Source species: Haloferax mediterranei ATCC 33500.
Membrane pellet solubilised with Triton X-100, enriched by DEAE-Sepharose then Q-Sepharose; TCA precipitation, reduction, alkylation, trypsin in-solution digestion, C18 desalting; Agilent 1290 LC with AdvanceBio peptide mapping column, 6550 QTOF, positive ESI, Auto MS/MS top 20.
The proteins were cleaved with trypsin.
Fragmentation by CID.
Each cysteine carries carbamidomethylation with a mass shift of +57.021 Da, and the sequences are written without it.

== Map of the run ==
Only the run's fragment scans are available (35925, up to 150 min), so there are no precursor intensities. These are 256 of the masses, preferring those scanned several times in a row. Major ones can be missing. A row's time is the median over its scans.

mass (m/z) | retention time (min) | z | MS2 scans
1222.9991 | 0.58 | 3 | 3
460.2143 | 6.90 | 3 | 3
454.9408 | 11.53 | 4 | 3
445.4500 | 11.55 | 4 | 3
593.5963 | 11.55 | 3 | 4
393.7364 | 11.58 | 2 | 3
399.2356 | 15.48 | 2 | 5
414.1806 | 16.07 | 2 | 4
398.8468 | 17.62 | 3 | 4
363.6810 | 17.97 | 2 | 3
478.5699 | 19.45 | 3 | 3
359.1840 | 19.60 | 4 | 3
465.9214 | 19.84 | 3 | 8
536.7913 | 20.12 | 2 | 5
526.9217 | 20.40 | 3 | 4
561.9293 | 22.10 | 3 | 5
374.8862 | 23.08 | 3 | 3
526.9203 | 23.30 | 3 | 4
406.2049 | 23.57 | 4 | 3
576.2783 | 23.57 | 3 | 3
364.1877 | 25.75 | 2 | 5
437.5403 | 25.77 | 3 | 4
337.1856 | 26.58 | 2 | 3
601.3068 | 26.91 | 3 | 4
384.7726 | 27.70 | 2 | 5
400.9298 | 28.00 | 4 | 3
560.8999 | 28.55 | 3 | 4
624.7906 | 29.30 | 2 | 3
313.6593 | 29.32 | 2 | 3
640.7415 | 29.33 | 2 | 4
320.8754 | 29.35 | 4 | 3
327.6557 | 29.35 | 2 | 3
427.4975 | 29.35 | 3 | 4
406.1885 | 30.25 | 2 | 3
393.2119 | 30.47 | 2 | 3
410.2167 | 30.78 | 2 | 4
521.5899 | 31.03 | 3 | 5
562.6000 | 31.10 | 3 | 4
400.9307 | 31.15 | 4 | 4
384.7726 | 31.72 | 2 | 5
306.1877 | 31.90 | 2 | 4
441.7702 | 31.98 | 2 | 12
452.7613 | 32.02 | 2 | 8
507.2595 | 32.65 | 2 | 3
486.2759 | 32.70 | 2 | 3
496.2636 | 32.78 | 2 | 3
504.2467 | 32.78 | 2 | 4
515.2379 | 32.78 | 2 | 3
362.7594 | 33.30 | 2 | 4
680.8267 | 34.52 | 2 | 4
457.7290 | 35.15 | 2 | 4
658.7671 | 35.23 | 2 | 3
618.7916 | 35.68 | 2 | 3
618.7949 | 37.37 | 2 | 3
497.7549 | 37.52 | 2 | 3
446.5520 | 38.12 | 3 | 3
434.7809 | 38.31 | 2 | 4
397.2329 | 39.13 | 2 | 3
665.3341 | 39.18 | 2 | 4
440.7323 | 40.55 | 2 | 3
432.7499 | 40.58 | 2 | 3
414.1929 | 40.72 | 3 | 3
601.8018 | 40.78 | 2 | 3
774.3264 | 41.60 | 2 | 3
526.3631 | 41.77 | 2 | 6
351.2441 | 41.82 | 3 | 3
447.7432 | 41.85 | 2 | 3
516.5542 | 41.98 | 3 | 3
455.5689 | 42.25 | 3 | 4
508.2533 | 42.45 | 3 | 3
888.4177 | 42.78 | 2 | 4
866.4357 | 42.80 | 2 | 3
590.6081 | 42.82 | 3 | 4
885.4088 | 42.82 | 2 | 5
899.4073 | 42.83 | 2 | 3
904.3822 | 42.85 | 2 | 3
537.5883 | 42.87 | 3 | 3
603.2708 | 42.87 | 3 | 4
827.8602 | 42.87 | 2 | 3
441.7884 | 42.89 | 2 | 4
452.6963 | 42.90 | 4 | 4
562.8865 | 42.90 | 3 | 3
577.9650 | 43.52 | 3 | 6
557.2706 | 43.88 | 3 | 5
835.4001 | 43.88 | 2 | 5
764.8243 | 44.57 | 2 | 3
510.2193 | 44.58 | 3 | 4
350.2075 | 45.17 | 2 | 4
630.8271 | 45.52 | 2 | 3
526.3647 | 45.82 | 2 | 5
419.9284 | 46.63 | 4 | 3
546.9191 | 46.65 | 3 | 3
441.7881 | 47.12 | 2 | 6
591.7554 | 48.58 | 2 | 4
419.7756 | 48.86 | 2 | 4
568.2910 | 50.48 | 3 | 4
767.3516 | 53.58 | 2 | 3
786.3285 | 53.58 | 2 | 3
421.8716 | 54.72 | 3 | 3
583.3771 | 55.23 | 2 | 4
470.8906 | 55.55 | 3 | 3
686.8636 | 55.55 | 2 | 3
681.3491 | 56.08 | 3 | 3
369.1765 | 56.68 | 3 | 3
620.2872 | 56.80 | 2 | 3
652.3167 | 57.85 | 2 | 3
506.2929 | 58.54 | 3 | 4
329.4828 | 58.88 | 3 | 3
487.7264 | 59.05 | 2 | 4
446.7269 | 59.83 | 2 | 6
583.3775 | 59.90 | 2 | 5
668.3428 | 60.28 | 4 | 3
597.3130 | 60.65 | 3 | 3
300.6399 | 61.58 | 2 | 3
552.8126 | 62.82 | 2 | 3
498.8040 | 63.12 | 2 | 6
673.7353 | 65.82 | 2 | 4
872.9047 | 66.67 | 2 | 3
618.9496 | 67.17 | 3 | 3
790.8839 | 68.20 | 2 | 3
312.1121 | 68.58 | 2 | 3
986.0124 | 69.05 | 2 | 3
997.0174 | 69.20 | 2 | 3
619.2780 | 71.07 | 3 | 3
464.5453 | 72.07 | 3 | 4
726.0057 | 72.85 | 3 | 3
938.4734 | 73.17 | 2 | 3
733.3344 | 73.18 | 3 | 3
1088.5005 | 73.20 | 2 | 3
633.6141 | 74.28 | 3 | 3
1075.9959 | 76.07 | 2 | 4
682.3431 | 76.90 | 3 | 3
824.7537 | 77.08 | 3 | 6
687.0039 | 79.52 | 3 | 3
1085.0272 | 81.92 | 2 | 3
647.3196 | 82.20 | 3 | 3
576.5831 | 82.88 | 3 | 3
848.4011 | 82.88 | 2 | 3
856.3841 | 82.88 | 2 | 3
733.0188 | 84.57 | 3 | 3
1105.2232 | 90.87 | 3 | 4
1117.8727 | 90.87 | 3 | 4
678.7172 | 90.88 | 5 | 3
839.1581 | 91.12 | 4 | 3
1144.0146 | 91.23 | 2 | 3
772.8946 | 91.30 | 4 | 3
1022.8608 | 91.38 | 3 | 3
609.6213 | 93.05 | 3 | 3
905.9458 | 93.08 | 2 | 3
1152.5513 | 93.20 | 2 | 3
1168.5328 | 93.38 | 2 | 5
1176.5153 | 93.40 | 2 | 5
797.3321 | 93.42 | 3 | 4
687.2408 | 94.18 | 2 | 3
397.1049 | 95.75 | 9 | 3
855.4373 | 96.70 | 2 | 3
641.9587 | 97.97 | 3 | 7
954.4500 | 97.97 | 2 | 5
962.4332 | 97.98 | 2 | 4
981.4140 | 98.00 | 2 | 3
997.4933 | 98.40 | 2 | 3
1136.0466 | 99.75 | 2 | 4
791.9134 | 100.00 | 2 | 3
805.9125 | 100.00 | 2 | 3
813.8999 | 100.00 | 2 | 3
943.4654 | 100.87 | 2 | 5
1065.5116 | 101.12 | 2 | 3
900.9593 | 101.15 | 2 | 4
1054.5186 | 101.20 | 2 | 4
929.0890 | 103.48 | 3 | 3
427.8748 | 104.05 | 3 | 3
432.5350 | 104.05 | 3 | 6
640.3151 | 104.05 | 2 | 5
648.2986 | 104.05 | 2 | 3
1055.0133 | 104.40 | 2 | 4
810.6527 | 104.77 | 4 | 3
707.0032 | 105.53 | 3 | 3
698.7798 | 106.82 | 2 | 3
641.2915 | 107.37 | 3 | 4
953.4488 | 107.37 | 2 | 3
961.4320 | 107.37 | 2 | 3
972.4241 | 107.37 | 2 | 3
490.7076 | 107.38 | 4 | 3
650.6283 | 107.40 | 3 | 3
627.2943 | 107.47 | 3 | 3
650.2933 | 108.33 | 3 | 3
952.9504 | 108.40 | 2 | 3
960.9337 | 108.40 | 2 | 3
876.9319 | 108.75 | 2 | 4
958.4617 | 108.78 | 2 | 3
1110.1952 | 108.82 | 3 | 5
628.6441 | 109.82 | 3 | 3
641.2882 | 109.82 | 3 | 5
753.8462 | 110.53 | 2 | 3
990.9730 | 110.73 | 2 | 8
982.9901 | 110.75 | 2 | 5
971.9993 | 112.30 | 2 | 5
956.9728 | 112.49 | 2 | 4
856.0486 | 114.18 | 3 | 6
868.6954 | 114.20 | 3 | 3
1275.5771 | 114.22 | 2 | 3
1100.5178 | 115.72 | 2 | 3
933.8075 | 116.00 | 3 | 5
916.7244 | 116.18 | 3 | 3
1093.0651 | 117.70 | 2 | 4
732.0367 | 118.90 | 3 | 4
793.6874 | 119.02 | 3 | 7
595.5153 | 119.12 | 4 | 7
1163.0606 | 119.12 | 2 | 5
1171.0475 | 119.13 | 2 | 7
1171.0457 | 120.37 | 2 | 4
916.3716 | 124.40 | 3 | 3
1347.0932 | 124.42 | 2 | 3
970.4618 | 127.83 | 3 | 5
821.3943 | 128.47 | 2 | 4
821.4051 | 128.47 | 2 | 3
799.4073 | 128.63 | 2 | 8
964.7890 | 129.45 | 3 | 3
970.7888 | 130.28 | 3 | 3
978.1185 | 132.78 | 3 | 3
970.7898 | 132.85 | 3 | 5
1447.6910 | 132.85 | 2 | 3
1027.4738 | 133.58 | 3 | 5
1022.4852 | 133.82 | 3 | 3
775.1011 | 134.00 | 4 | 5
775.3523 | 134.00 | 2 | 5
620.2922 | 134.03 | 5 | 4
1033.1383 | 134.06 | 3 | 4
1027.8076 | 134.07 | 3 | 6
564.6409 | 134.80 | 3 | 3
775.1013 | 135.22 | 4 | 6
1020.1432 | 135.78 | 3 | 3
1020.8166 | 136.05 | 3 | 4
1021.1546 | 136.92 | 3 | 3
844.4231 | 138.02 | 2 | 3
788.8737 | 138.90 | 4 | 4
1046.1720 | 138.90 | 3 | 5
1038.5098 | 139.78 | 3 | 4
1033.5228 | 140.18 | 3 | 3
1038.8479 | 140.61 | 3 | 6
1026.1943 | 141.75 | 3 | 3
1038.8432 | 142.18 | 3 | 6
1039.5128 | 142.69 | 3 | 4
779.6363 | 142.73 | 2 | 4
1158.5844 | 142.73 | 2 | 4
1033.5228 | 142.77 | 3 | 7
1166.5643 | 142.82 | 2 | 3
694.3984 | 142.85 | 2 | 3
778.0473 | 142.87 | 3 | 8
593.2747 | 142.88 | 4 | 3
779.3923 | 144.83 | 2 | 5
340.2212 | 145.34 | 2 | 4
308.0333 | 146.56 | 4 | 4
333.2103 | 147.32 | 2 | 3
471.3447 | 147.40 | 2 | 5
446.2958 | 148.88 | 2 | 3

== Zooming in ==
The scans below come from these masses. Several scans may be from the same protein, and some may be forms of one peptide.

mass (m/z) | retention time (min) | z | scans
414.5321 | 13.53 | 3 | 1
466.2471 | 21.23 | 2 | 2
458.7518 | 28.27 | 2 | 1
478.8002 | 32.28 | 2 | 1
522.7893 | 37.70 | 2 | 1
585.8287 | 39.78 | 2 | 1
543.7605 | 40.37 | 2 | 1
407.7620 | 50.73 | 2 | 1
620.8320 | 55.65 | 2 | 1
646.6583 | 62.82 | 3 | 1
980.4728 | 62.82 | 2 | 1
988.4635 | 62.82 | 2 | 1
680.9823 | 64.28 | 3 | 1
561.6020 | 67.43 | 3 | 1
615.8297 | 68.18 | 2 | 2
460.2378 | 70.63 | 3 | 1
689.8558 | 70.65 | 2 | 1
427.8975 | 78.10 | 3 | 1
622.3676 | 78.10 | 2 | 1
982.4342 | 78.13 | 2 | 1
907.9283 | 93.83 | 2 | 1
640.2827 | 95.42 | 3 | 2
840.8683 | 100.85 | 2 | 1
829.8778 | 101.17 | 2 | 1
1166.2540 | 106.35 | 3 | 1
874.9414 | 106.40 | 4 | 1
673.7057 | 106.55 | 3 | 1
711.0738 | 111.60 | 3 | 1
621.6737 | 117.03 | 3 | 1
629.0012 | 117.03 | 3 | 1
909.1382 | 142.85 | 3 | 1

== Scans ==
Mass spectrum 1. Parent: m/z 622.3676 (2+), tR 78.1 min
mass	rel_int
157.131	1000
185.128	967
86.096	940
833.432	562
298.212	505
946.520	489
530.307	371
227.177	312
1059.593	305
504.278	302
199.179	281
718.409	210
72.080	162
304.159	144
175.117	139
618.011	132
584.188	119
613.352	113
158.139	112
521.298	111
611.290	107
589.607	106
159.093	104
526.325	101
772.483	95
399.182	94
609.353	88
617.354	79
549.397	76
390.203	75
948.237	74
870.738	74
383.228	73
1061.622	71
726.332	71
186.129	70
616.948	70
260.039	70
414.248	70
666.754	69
Ions assigned: y1 at 175.117, y2 at 304.159, y4 at 504.278, y5 at 617.354, y6 at 718.409, y7 at 833.432, y8 at 946.520, y9 at 1059.593, y9^2+ at 530.307, b2 at 185.128, b3 at 298.212, b5 at 526.325, y9-H2O^2+ at 521.298, b6-H2O at 609.353, a2 at 157.131, parent-H2O^2+ at 613.352, int. II-CO at 199.179, int. II at 227.177, imm L/I at 86.096
Possible identities:
1. AIILDTLSIER 99%
Protein: ATPase involved in flagella biogenesis (HFX_0016, I3R0K0)

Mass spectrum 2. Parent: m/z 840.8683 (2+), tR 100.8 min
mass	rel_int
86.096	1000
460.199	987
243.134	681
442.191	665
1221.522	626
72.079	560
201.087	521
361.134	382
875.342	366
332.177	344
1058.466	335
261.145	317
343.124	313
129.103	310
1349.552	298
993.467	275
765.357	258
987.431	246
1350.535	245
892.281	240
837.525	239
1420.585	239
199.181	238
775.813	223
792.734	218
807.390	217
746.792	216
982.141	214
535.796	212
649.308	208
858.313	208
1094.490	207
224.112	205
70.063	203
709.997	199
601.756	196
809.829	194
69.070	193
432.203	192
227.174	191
Ions assigned: y2 at 261.145, y3 at 332.177, y8 at 987.431, y9 at 1058.466, y10 at 1221.522, b4 at 361.134, b5 at 460.199, b8 at 807.390, b12 at 1349.552, b13 at 1420.585, y2-H2O at 243.134, b4-H2O at 343.124, b5-H2O at 442.191, int. EA at 201.087, imm V at 72.079, imm L/I at 86.096
Possible identities:
1. GSDTVYALEDFEAEL plus a sodium ion in place of a proton (+21.982 Da), site not determined 90%
Protein: Small ribosomal subunit protein uS2 (rps2P, I3R899)

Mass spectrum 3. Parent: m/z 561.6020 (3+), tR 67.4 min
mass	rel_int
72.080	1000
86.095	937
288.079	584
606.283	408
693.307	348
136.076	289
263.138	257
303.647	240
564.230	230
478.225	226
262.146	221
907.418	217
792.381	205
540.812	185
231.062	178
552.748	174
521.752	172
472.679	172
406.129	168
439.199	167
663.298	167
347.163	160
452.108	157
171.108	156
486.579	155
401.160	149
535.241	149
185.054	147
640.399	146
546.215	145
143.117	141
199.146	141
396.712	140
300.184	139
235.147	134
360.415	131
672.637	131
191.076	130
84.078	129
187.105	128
Ions assigned: y2 at 262.146, y4 at 478.225, y5 at 606.283, y5^2+ at 303.647, y6 at 693.307, y6^2+ at 347.163, y7 at 792.381, y8 at 907.418, b2 at 231.062, b3 at 288.079, b4 at 401.160, b5 at 564.230, b6 at 663.298, b5-H2O at 546.215, int. YV at 263.138, imm V at 72.080, imm L/I at 86.095, imm Y at 136.076
Possible identities:
1. DDGLYVLDVSQTDSR 99%
Protein: Small ribosomal subunit protein uS2 (rps2P, I3R899)

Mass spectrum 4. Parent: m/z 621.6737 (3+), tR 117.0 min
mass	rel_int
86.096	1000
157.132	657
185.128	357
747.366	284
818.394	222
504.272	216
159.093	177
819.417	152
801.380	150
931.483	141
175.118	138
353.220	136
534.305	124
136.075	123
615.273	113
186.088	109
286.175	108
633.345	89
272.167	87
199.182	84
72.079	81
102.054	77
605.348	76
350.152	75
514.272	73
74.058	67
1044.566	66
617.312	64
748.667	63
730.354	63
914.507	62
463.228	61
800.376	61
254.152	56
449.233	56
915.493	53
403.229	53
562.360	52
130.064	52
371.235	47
Ions assigned: y1 at 175.118, y3 at 403.229, y4 at 504.272, y6 at 747.366, y7 at 818.394, y8 at 931.483, y9 at 1044.566, b2 at 185.128, b4 at 371.235, y7-H2O at 800.376, y7-NH3 at 801.380, y9-NH3^2+ at 514.272, b3-H2O at 254.152, b4-H2O at 353.220, b8-H2O at 914.507, a2 at 157.132, int. AN at 186.088, int. SVV at 286.175, int. YW at 350.152, imm V at 72.079, imm L/I at 86.096, imm E at 102.054, imm Y at 136.075, imm W at 159.093
Possible identities:
1. ALSVVYWLLANETLDR 99%
Protein: Small ribosomal subunit protein uS2 (rps2P, I3R899)

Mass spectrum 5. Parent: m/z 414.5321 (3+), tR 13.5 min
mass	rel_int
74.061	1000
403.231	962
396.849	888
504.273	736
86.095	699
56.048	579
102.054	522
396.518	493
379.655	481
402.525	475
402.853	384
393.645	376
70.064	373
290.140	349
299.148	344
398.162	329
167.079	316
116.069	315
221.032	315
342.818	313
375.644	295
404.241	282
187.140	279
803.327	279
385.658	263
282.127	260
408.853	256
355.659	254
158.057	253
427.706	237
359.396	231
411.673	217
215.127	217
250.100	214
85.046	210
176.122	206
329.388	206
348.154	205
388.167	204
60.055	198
Ions assigned: y3 at 403.231, y4 at 504.273, b7-NH3^2+ at 411.673, a1 at 102.054, parent-NH3^3+ at 408.853, imm T at 74.061, imm L/I at 86.095
Possible identities:
1. EVHDQETLDR 60%
2. anything else 40%
Protein: ATPase involved in flagella biogenesis (HFX_0016, I3R0K0), if the peptide is right

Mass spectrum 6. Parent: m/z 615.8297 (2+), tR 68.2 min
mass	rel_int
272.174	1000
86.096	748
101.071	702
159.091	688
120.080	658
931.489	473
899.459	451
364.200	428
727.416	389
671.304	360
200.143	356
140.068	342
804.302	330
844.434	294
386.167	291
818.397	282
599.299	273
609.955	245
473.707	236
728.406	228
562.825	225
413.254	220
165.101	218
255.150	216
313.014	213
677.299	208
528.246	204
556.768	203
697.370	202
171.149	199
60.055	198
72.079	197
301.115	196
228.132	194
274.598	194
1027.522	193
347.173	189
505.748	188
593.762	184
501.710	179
Ions assigned: -
Possible identities: no confident match

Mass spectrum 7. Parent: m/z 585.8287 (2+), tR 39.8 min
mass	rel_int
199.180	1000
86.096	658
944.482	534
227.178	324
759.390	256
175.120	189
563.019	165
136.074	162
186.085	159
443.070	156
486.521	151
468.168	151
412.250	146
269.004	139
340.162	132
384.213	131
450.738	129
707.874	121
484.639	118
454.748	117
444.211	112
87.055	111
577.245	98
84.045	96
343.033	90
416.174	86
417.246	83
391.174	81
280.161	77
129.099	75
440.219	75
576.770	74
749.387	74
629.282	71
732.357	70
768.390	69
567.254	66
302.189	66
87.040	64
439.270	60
Ions assigned: y1 at 175.120, y3 at 417.246, y6 at 759.390, y8 at 944.482, b2 at 227.178, b4 at 412.250, a2 at 199.180, imm E-H2O at 84.045, imm L/I at 86.096
Possible identities:
1. IIGQQDVIER 90%
Protein: ATPase AAA (moxR4, I3R418)

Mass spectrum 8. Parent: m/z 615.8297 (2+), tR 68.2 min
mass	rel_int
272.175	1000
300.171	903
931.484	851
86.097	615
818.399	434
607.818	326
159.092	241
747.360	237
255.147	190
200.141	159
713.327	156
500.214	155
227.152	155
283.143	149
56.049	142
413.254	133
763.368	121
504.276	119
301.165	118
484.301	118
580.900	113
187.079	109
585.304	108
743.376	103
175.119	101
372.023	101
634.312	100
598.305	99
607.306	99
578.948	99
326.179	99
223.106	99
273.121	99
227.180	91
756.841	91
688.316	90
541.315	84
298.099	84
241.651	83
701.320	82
Against scan 4, this peptide measures about 632.35 Da lighter. Shared peaks include that scan's y1, y4, y6, y7 and y8.
Ions assigned: y1 at 175.119, y4 at 504.276, y6 at 747.360, y7 at 818.399, y8 at 931.484, b2 at 300.171, b3 at 413.254, y2-NH3 at 273.121, a2 at 272.175, imm L/I at 86.097, imm W at 159.092
Possible identities:
1. WLLANETLDR 99%
Protein: Small ribosomal subunit protein uS2 (rps2P, I3R899)

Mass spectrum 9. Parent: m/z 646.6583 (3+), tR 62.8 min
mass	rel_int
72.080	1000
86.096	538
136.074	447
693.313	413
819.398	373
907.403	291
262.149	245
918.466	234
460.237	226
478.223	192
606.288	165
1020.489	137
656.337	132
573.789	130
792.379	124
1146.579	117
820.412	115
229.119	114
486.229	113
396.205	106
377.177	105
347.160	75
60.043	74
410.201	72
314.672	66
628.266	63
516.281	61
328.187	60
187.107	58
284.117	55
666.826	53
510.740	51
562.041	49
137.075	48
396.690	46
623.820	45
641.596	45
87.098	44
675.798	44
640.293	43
Compared with scan 3, the neutral mass is about 255.17 Da heavier. Recurring here: that scan's y2, y4, y5, y6, y6^2+, y7 and y8. Moved by the same mass: that scan's b2 to 486.229 (b4 here), b4 to 656.337 (b6 here), b5 to 819.398 (b7 here), b6 to 918.466 (b8 here).
Ions assigned: y2 at 262.149, y3 at 377.177, y4 at 478.223, y5 at 606.288, y6 at 693.313, y6^2+ at 347.160, y7 at 792.379, y7^2+ at 396.690, y8 at 907.403, y9 at 1020.489, b4 at 486.229, b6 at 656.337, b7 at 819.398, b7^2+ at 410.201, b8 at 918.466, b9^2+ at 516.281, b10 at 1146.579, b10^2+ at 573.789, int. VS at 187.107, int. LD at 229.119, int. VLD at 328.187, imm S at 60.043, imm V at 72.080, imm L/I at 86.096, imm Y at 136.074, imm L/I isotope at 87.098
Possible identities:
1. VRDDGLYVLDVSQTDSR 99%
Protein: Small ribosomal subunit protein uS2 (rps2P, I3R899)

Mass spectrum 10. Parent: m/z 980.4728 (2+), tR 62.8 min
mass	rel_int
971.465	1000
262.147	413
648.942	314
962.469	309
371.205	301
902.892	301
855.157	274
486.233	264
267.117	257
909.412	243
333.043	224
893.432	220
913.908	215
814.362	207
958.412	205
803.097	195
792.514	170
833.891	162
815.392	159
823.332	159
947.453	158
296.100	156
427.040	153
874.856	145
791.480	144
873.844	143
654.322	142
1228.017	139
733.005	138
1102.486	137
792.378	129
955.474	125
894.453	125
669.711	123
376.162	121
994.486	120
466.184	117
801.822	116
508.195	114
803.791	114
Ions assigned: y2 at 262.147, y7 at 814.362, b3 at 371.205, b4 at 486.233, b16^2+ at 893.432, parent-H2O^2+ at 971.465
Possible identities:
1. VRDDGLYVLDVSQTDSR plus a sodium ion in place of a proton (+21.982 Da), site not determined 35%
2. anything else 65%
Protein: Small ribosomal subunit protein uS2 (rps2P, I3R899), if the peptide is right

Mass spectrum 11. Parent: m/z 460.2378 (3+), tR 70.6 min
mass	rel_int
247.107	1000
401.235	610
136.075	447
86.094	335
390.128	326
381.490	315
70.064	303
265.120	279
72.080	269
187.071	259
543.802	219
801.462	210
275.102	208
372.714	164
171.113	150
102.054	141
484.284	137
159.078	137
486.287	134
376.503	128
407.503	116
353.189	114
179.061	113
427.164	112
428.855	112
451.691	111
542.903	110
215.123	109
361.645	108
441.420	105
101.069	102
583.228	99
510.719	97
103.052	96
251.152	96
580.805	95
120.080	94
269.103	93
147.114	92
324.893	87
Ions assigned: y1 at 147.114, y4 at 484.284, y7 at 801.462, y7^2+ at 401.235, y9^2+ at 486.287, y10^2+ at 543.802, b2-H2O at 275.102, b3-H2O at 390.128, a1 at 102.054, a2 at 265.120, int. DA-CO at 159.078, int. AV at 171.113, int. DA at 187.071, int. HL at 251.152, imm V at 72.080, imm L/I at 86.094, imm F at 120.080, imm Y at 136.075
Possible identities:
1. EYDAVGLFHLSK 90%
Protein: ATPase involved in flagella biogenesis (HFX_0016, I3R0K0)

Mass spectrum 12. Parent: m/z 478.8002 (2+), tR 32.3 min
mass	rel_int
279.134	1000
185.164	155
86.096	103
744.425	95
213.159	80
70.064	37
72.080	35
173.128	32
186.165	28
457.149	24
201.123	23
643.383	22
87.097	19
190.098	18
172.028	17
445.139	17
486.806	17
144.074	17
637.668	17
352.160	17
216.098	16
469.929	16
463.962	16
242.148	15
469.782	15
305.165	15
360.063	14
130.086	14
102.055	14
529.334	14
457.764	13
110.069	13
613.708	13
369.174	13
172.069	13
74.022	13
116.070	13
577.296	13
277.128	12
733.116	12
Ions assigned: y5 at 529.334, y6 at 643.383, y7 at 744.425, b2 at 213.159, y1-NH3 at 130.086, y2-NH3 at 201.123, a2 at 185.164, parent-H2O^2+ at 469.782, imm P at 70.064, imm V at 72.080, imm L/I at 86.096
Possible identities:
1. LVTNPTIAK 35%
2. anything else 65%
Protein: AAA ATPase (spoVK, I3R633), if the peptide is right

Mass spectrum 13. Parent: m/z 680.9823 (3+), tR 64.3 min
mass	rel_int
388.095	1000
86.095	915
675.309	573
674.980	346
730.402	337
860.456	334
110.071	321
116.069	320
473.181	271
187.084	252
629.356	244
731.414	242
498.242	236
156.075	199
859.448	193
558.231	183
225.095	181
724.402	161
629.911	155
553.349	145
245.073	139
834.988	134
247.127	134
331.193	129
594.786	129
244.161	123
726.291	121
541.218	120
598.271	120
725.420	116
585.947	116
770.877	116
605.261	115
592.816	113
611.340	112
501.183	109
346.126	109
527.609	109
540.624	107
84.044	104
Ions assigned: y4 at 498.242, y6 at 724.402, b5 at 558.231, b7-H2O at 726.291, parent-H2O^3+ at 674.980, parent-NH3^3+ at 675.309, imm E-H2O at 84.044, imm L/I at 86.095, imm H at 110.071
Possible identities:
1. HTGDFADLSDEELLDHAR 60%
2. anything else 40%
Protein: HIT domain-containing protein (hit, I3R7T7), if the peptide is right

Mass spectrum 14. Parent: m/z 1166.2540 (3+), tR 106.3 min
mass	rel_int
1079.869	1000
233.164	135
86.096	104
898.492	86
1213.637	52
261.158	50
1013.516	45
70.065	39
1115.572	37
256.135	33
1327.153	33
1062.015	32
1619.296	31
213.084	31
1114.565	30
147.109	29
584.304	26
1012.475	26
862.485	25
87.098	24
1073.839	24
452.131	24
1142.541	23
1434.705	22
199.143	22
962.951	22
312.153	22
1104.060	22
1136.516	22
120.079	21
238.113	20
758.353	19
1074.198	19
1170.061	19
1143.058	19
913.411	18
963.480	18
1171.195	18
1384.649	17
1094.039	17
Ions assigned: y9 at 898.492, y10 at 1013.516, y11 at 1114.565, y12 at 1213.637, y21^2+ at 1104.060, y25^2+ at 1327.153, y27^2+ at 1434.705, b2 at 261.158, a2 at 233.164, int. PGTLTN at 584.304, imm P at 70.065, imm L/I at 86.096, imm F at 120.079, imm L/I isotope at 87.098, y11 isotope at 1115.572
Possible identities:
1. FIPGTLTNPDYAGYIEPDVVVVTDPIGDAQAVK and a sodium ion in place of a proton (+21.982 Da), position not fixed by the fragments 40%
2. anything else 60%
Protein: Small ribosomal subunit protein uS2 (rps2P, I3R899), if the peptide is right

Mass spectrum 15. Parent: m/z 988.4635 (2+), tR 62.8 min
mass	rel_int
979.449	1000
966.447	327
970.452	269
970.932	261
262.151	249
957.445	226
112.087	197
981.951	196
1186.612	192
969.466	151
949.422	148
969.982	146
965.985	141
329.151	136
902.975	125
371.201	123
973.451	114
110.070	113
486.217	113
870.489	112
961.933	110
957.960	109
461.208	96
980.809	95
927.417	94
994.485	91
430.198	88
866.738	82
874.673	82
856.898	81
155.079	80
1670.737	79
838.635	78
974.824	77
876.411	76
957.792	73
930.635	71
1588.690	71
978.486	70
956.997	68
Ions assigned: -
Possible identities: not identified

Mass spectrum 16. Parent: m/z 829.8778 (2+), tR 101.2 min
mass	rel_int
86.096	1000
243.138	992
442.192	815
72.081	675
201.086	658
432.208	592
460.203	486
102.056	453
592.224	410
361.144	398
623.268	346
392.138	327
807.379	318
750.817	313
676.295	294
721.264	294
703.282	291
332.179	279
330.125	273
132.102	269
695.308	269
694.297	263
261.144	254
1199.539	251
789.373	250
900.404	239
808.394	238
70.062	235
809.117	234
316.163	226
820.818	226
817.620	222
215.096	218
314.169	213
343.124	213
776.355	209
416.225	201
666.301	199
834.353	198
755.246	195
Compared with scan 2, this peptide measures about 21.98 Da lighter. Recurring here: that scan's b5, b8, y2 and y3. Shifted by that mass: that scan's y10 to 1199.539.
Ions assigned: y1 at 132.102, y2 at 261.144, y3 at 332.179, y10 at 1199.539, b5 at 460.203, b6 at 623.268, b7 at 694.297, b8 at 807.379, y2-H2O at 243.138, y3-H2O at 314.169, y7-H2O at 834.353, b4-H2O at 343.124, b5-H2O at 442.192, b7-H2O at 676.295, b8-H2O at 789.373, a5 at 432.208, int. EA at 201.086, int. EAE at 330.125, imm V at 72.081, imm L/I at 86.096
Possible identities:
1. GSDTVYALEDFEAEL 99%
Protein: Small ribosomal subunit protein uS2 (rps2P, I3R899)

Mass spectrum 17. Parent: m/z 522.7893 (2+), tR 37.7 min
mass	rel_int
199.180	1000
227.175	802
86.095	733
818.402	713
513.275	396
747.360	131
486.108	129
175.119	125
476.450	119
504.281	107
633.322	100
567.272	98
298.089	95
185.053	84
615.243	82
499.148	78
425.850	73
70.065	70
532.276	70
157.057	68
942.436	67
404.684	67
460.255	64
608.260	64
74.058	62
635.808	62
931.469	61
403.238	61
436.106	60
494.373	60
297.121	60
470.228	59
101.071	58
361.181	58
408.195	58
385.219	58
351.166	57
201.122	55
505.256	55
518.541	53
Against scan 8, the neutral mass is about 186.08 Da lighter. Shared peaks include that scan's y1, y4, y6, y7 and y8. Shifted by that mass: that scan's b3 to 227.175 (b2 here).
Ions assigned: y1 at 175.119, y3 at 403.238, y4 at 504.281, y5 at 633.322, y6 at 747.360, y7 at 818.402, y8 at 931.469, b2 at 227.175, y3-H2O at 385.219, a2 at 199.180, imm L/I at 86.095
Possible identities:
1. LLANETLDR 99%
Protein: Small ribosomal subunit protein uS2 (rps2P, I3R899)

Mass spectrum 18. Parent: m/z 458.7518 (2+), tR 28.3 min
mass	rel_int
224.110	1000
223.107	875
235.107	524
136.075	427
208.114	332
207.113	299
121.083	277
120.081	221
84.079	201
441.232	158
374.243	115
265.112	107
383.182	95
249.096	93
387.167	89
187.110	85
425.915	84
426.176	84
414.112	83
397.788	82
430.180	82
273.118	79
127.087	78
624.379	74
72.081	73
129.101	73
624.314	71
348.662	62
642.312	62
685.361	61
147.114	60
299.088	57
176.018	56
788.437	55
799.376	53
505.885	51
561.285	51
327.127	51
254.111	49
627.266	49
Ions assigned: y1 at 147.114, y3 at 374.243, y5 at 624.379, b3 at 430.180, b5 at 642.312, b5-H2O at 624.314, imm V at 72.081, imm Y at 136.075
Possible identities:
1. YEHLVQK 55%
2. anything else 45%
Protein: Gluconate dehydratase (gnaD, I3R4V0), if the peptide is right

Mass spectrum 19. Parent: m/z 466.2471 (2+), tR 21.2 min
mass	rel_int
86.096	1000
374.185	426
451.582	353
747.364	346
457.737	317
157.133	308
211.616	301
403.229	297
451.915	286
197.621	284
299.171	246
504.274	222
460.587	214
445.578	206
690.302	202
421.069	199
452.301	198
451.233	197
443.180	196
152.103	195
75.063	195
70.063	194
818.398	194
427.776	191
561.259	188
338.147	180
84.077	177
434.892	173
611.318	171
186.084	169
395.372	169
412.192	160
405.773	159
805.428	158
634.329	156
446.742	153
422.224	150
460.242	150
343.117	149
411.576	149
Against scan 17, the neutral mass is about 113.08 Da lighter. Recurring here: that scan's y3, y4, y6 and y7.
Ions assigned: y3 at 403.229, y4 at 504.274, y6 at 747.364, y6^2+ at 374.185, y7 at 818.398, b3 at 299.171, a2 at 157.133, parent-NH3^2+ at 457.737, imm L/I at 86.096
Possible identities:
1. LANETLDR 95%
Protein: Small ribosomal subunit protein uS2 (rps2P, I3R899)

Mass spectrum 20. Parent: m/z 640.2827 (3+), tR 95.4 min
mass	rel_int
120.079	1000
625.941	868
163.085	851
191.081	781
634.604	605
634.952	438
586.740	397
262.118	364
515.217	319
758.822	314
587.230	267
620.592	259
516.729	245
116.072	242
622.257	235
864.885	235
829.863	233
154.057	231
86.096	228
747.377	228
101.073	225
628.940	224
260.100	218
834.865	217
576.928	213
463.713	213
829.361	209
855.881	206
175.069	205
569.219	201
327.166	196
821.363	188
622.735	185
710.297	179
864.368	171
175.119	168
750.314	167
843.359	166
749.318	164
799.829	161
Ions assigned: -
Possible identities: unassigned

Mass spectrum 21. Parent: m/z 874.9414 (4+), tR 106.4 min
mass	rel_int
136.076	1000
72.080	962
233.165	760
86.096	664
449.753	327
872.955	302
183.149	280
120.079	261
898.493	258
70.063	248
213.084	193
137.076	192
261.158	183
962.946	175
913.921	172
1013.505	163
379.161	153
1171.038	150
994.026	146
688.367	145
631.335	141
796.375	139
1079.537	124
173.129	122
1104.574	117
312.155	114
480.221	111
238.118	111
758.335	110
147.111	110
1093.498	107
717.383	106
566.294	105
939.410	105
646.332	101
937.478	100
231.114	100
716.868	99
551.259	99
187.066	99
Ions assigned: y1 at 147.111, y6 at 631.335, y7 at 688.367, y9 at 898.493, y9^2+ at 449.753, y17^2+ at 872.955, y18^2+ at 937.478, y19^2+ at 994.026, b2 at 261.158, a2 at 233.165, int. PD at 213.084, imm P at 70.063, imm V at 72.080, imm L/I at 86.096, imm F at 120.079, imm Y at 136.076
Possible identities:
1. FIPGTLTNPDYAGYIEPDVVVVTDPIGDAQAVK plus a sodium ion in place of a proton (+21.982 Da), site not determined 40%
2. anything else 60%
Protein: Small ribosomal subunit protein uS2 (rps2P, I3R899), if the peptide is right

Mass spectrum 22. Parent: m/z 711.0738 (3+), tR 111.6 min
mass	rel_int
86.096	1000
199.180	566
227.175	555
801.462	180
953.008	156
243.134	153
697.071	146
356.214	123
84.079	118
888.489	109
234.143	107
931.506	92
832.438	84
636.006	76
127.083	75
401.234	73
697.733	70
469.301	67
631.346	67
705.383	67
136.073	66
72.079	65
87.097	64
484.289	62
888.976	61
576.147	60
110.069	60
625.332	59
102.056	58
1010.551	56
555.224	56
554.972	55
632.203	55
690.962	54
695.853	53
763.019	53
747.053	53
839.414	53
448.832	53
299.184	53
Ions assigned: y2 at 234.143, y4 at 484.289, y7 at 801.462, y7^2+ at 401.234, y11^2+ at 625.332, y15^2+ at 888.489, y16^2+ at 953.008, b2 at 227.175, b3 at 356.214, b4 at 469.301, a2 at 199.180, parent-NH3^3+ at 705.383, int. LE at 243.134, imm V at 72.079, imm L/I at 86.096, imm E at 102.056, imm H at 110.069, imm Y at 136.073, imm L/I isotope at 87.097
Possible identities:
1. ILELLK(+43.01)EYDAVGLFHLSK 35%
2. anything else 65%
Protein: ATPase involved in flagella biogenesis (HFX_0016, I3R0K0), if the peptide is right

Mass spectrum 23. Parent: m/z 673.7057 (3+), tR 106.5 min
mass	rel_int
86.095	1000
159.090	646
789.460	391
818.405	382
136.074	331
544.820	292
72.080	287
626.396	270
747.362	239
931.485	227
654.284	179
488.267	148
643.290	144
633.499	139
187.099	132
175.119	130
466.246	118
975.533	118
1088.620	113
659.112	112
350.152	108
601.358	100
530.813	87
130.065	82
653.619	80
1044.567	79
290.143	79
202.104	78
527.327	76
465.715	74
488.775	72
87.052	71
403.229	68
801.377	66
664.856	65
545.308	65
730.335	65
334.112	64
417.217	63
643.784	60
Against scan 4, this peptide measures about 156.10 Da heavier. Shared peaks include that scan's y1, y3, y6, y7, y8 and y9. Shifted by that mass: scan 4's b4 to 527.327 (b5 here).
Ions assigned: y1 at 175.119, y2 at 290.143, y3 at 403.229, y6 at 747.362, y7 at 818.405, y8 at 931.485, y8^2+ at 466.246, y9 at 1044.567, b5 at 527.327, b6 at 626.396, b7 at 789.460, b8 at 975.533, b8^2+ at 488.267, b9 at 1088.620, b9^2+ at 544.820, b10^2+ at 601.358, y6-NH3 at 730.335, y7-NH3 at 801.377, int. YW at 350.152, imm V at 72.080, imm L/I at 86.095, imm Y at 136.074, imm W at 159.090
Possible identities:
1. RALSVVYWLLANETLDR 99%
Protein: Small ribosomal subunit protein uS2 (rps2P, I3R899)

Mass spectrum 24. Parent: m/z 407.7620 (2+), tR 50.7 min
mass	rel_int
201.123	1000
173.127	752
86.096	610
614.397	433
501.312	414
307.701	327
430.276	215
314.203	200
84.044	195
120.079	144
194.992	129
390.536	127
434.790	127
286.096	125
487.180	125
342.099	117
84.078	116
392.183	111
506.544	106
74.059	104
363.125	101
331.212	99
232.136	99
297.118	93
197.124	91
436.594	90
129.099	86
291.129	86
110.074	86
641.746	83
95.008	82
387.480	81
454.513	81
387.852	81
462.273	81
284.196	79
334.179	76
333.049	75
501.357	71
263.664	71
Ions assigned: y3 at 331.212, y4 at 430.276, y5 at 501.312, y6 at 614.397, y6^2+ at 307.701, b2 at 201.123, b3 at 314.203, a2 at 173.127, int. IAV at 284.196, imm L/I at 86.096
Possible identities:
1. SLIAVVGR 95%
Protein: Uncharacterized protein (HFX_1096, I3R3K2)

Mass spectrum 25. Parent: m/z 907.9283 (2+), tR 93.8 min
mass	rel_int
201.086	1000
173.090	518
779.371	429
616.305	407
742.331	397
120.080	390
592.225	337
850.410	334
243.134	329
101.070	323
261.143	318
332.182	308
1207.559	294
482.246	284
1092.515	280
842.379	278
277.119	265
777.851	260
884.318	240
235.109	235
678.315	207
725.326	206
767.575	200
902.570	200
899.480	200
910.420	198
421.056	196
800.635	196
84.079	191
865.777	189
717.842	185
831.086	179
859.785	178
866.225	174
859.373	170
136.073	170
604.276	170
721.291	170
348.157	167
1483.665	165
Relative to scan 16, the neutral mass is about 156.10 Da heavier. Recurring here: that scan's y2 and y3. Moved by the same mass: that scan's b5 to 616.305 (b6 here), b6 to 779.371 (b7 here), b7 to 850.410 (b8 here).
Ions assigned: y2 at 261.143, y3 at 332.182, b6 at 616.305, b7 at 779.371, b8 at 850.410, b9^2+ at 482.246, b10 at 1092.515, b11 at 1207.559, b11^2+ at 604.276, b13 at 1483.665, b13^2+ at 742.331, b14^2+ at 777.851, b15^2+ at 842.379, y2-H2O at 243.134, int. EA-CO at 173.090, int. EA at 201.086, int. FE at 277.119, int. FEA at 348.157, imm F at 120.080, imm Y at 136.073
Possible identities:
1. RGSDTVYALEDFEAEL 99%
Protein: Small ribosomal subunit protein uS2 (rps2P, I3R899)

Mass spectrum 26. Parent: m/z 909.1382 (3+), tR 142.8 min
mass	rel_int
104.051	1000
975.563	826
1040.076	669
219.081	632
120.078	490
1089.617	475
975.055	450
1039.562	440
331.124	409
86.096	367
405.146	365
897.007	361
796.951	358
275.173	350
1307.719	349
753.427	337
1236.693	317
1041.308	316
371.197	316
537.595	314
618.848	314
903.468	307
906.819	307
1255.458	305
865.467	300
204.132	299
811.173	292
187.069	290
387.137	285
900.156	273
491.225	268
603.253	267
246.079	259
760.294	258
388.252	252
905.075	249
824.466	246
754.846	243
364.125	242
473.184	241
Ions assigned: y2 at 204.132, y3 at 275.173, y4 at 388.252, y7 at 753.427, y8 at 824.466, y12 at 1236.693, y12^2+ at 618.848, y13 at 1307.719, y16^2+ at 796.951, y18^2+ at 897.007, y20^2+ at 975.055, y21^2+ at 1039.562, b2 at 219.081, b4 at 405.146, b4-H2O at 387.137, parent-NH3^3+ at 903.468, int. GE at 187.069, int. SGEG at 331.124, imm L/I at 86.096, imm M at 104.051, y20^2+ isotope at 975.563
Possible identities:
1. MSGEGSVEGVTVTAIAGIEIALHDLAGK 90%
Protein: Gluconate dehydratase (gnaD, I3R4V0)

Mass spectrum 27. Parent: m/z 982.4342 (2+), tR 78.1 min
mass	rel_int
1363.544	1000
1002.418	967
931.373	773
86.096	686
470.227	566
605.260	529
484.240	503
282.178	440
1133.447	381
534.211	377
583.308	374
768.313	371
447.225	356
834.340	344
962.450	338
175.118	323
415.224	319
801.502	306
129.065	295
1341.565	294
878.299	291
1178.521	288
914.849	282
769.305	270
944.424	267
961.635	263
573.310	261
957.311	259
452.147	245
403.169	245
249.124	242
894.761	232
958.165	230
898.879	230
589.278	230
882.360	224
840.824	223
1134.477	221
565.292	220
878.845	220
Ions assigned: y1 at 175.118, y4 at 534.211, y5 at 605.260, y6 at 768.313, y7 at 931.373, y8 at 1002.418, y9 at 1133.447, y11 at 1363.544, y15^2+ at 882.360, b4 at 415.224, b9 at 962.450, b3-H2O at 282.178, b5-H2O at 484.240, b6-H2O at 583.308, b9-H2O at 944.424, b11-H2O at 1178.521, imm L/I at 86.096
Possible identities:
1. LSVDSVTEMAYYADEDR 99%
Protein: ATPase involved in flagella biogenesis (HFX_0016, I3R0K0)

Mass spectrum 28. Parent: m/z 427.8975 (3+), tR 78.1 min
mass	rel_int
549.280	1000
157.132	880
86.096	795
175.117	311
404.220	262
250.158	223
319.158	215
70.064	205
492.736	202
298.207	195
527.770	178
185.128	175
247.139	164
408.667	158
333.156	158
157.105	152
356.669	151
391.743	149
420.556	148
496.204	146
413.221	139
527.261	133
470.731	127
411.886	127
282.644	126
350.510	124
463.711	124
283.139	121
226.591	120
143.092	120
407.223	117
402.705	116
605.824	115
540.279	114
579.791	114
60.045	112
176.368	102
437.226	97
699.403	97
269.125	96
Ions assigned: -
Possible identities: no reliable match

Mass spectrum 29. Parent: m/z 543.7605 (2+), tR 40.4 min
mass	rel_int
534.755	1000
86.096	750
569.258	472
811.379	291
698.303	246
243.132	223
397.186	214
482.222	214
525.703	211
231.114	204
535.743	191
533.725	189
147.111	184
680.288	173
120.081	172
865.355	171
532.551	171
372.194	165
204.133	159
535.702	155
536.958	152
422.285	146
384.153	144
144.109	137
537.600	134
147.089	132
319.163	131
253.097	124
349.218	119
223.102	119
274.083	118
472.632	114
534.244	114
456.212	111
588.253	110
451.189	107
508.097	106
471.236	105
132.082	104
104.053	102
Ions assigned: y1 at 147.111, y2 at 204.133, y3 at 319.163, y4 at 482.222, y5 at 569.258, y6 at 698.303, y7 at 811.379, y6-H2O at 680.288, y7-H2O^2+ at 397.186, b3-NH3 at 372.194, b5-NH3 at 588.253, b7-H2O at 865.355, parent-H2O^2+ at 534.755, int. LE at 243.132, imm L/I at 86.096, imm F at 120.081
Possible identities:
1. QFLESYDGK 99%
Protein: ATPase involved in flagella biogenesis (HFX_0016, I3R0K0)

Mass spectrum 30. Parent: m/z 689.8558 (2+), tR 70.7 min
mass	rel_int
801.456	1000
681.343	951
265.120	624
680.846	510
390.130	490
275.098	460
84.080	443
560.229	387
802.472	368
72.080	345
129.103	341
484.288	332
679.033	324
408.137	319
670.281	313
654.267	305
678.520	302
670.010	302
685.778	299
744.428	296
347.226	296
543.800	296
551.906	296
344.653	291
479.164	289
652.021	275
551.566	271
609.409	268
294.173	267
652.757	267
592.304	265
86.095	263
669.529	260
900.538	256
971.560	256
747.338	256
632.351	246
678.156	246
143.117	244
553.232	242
Same neutral mass as scan 11, at another charge and at about the same time. The peaks in common include scan 11's y4, y7 and y10^2+.
Ions assigned: y3 at 347.226, y4 at 484.288, y6 at 744.428, y7 at 801.456, y8 at 900.538, y9 at 971.560, y10^2+ at 543.800, b3 at 408.137, y1-H2O at 129.103, b2-H2O at 275.098, b3-H2O at 390.130, b5-H2O at 560.229, a2 at 265.120, parent-H2O^2+ at 680.846, parent-NH3^2+ at 681.343, imm V at 72.080, imm K-NH3 at 84.080, imm L/I at 86.095
Possible identities:
1. EYDAVGLFHLSK 99%
Protein: ATPase involved in flagella biogenesis (HFX_0016, I3R0K0)

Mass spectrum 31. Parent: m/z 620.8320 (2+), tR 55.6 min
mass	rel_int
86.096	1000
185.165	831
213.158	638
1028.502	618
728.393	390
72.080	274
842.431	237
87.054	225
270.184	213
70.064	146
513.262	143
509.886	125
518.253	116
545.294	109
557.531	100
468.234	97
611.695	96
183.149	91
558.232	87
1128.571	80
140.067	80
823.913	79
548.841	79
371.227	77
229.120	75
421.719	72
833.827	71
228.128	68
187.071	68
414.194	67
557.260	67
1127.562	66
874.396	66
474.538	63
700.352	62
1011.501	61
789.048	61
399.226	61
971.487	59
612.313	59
Ions assigned: y4 at 518.253, y6 at 728.393, y7 at 842.431, y7^2+ at 421.719, y8 at 971.487, y9 at 1028.502, y10 at 1127.562, b2 at 213.158, b3 at 270.184, b4 at 399.226, b5 at 513.262, a2 at 185.165, a4 at 371.227, parent-NH3^2+ at 612.313, int. GE at 187.071, imm P at 70.064, imm V at 72.080, imm L/I at 86.096, imm N at 87.054, y10 isotope at 1128.571
Possible identities:
1. IVGENPLDIDR 99%
Protein: Gluconate dehydratase (gnaD, I3R4V0)

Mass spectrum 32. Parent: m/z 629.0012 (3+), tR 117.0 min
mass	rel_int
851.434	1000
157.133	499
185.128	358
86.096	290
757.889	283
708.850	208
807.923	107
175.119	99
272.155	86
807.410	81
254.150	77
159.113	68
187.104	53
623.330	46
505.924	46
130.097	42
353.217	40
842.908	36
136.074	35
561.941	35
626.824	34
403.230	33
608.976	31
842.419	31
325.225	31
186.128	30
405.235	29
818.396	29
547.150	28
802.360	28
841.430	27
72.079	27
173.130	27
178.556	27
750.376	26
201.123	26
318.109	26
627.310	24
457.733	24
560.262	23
Ions assigned: -
Possible identities: none found

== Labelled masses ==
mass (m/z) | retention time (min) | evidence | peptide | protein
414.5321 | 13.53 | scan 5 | EVHDQETLDR (uncertain) | ATPase involved in flagella biogenesis (I3R0K0), if the peptide is right
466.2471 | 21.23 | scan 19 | LANETLDR | rps2P
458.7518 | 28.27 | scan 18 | YEHLVQK (uncertain) | gnaD, if the peptide is right
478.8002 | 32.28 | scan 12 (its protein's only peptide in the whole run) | LVTNPTIAK (only a guess) | spoVK, if the peptide is right (rests on one peptide)
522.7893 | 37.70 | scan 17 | LLANETLDR | rps2P
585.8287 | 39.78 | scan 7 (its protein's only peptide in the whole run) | IIGQQDVIER | moxR4 (rests on one peptide)
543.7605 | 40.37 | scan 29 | QFLESYDGK | ATPase involved in flagella biogenesis (I3R0K0)
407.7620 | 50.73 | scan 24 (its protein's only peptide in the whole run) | SLIAVVGR | Uncharacterized protein (I3R3K2) (rests on one peptide)
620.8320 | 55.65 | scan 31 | IVGENPLDIDR | gnaD
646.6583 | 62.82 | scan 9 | VRDDGLYVLDVSQTDSR | rps2P
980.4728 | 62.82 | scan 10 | VRDDGLYVLDVSQTDSR plus a sodium ion in place of a proton (+21.982 Da), site not determined (only a guess) | rps2P, if the peptide is right
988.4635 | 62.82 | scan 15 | unknown | -
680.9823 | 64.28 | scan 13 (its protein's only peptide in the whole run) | HTGDFADLSDEELLDHAR (uncertain) | hit, if the peptide is right (rests on one peptide)
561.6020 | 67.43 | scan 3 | DDGLYVLDVSQTDSR | rps2P
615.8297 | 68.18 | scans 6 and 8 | WLLANETLDR | rps2P
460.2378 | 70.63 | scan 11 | EYDAVGLFHLSK | ATPase involved in flagella biogenesis (I3R0K0)
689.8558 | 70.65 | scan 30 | EYDAVGLFHLSK | ATPase involved in flagella biogenesis (I3R0K0)
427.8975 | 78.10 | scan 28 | unknown | -
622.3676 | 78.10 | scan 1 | AIILDTLSIER | ATPase involved in flagella biogenesis (I3R0K0)
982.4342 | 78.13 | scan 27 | LSVDSVTEMAYYADEDR | ATPase involved in flagella biogenesis (I3R0K0)
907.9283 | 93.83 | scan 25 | RGSDTVYALEDFEAEL | rps2P
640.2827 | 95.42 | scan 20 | unknown | -
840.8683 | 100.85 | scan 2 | GSDTVYALEDFEAEL and a sodium ion in place of a proton (+21.982 Da), position not fixed by the fragments | rps2P
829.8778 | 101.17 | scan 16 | GSDTVYALEDFEAEL | rps2P
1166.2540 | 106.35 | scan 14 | FIPGTLTNPDYAGYIEPDVVVVTDPIGDAQAVK + a sodium ion in place of a proton (+21.982 Da) (site open) (only a guess) | rps2P, if the peptide is right
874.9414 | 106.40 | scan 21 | FIPGTLTNPDYAGYIEPDVVVVTDPIGDAQAVK and a sodium ion in place of a proton (+21.982 Da), position not fixed by the fragments (only a guess) | rps2P, if the peptide is right
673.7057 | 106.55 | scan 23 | RALSVVYWLLANETLDR | rps2P
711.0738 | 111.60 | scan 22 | ILELLK(+43.01)EYDAVGLFHLSK (only a guess) | ATPase involved in flagella biogenesis (I3R0K0), if the peptide is right
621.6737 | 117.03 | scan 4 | ALSVVYWLLANETLDR | rps2P
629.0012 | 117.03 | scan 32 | unknown | -
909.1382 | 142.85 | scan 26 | MSGEGSVEGVTVTAIAGIEIALHDLAGK | gnaD

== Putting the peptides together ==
- Scans 1, 11, 27, 29 and 30: 4 peptides of ATPase involved in flagella biogenesis (HFX_0016, I3R0K0). These scans cover residues 71-81, 109-117, 120-136 and 150-161 of its 192 residues. Scans 5 and 22 may belong here too.
- Scans 2, 3, 4, 8, 9, 16, 17, 19, 23 and 25: 9 peptides of Small ribosomal subunit protein uS2 (rps2P, I3R899). These scans cover residues 102-118 and 229-261 of its 261 residues. Scans 10, 14 and 21 may belong here too.
- Scans 26 and 31: 2 peptides of Gluconate dehydratase (gnaD, I3R4V0). These scans cover residues 87-97 and 106-133 of its 412 residues. Scan 18 may belong here too.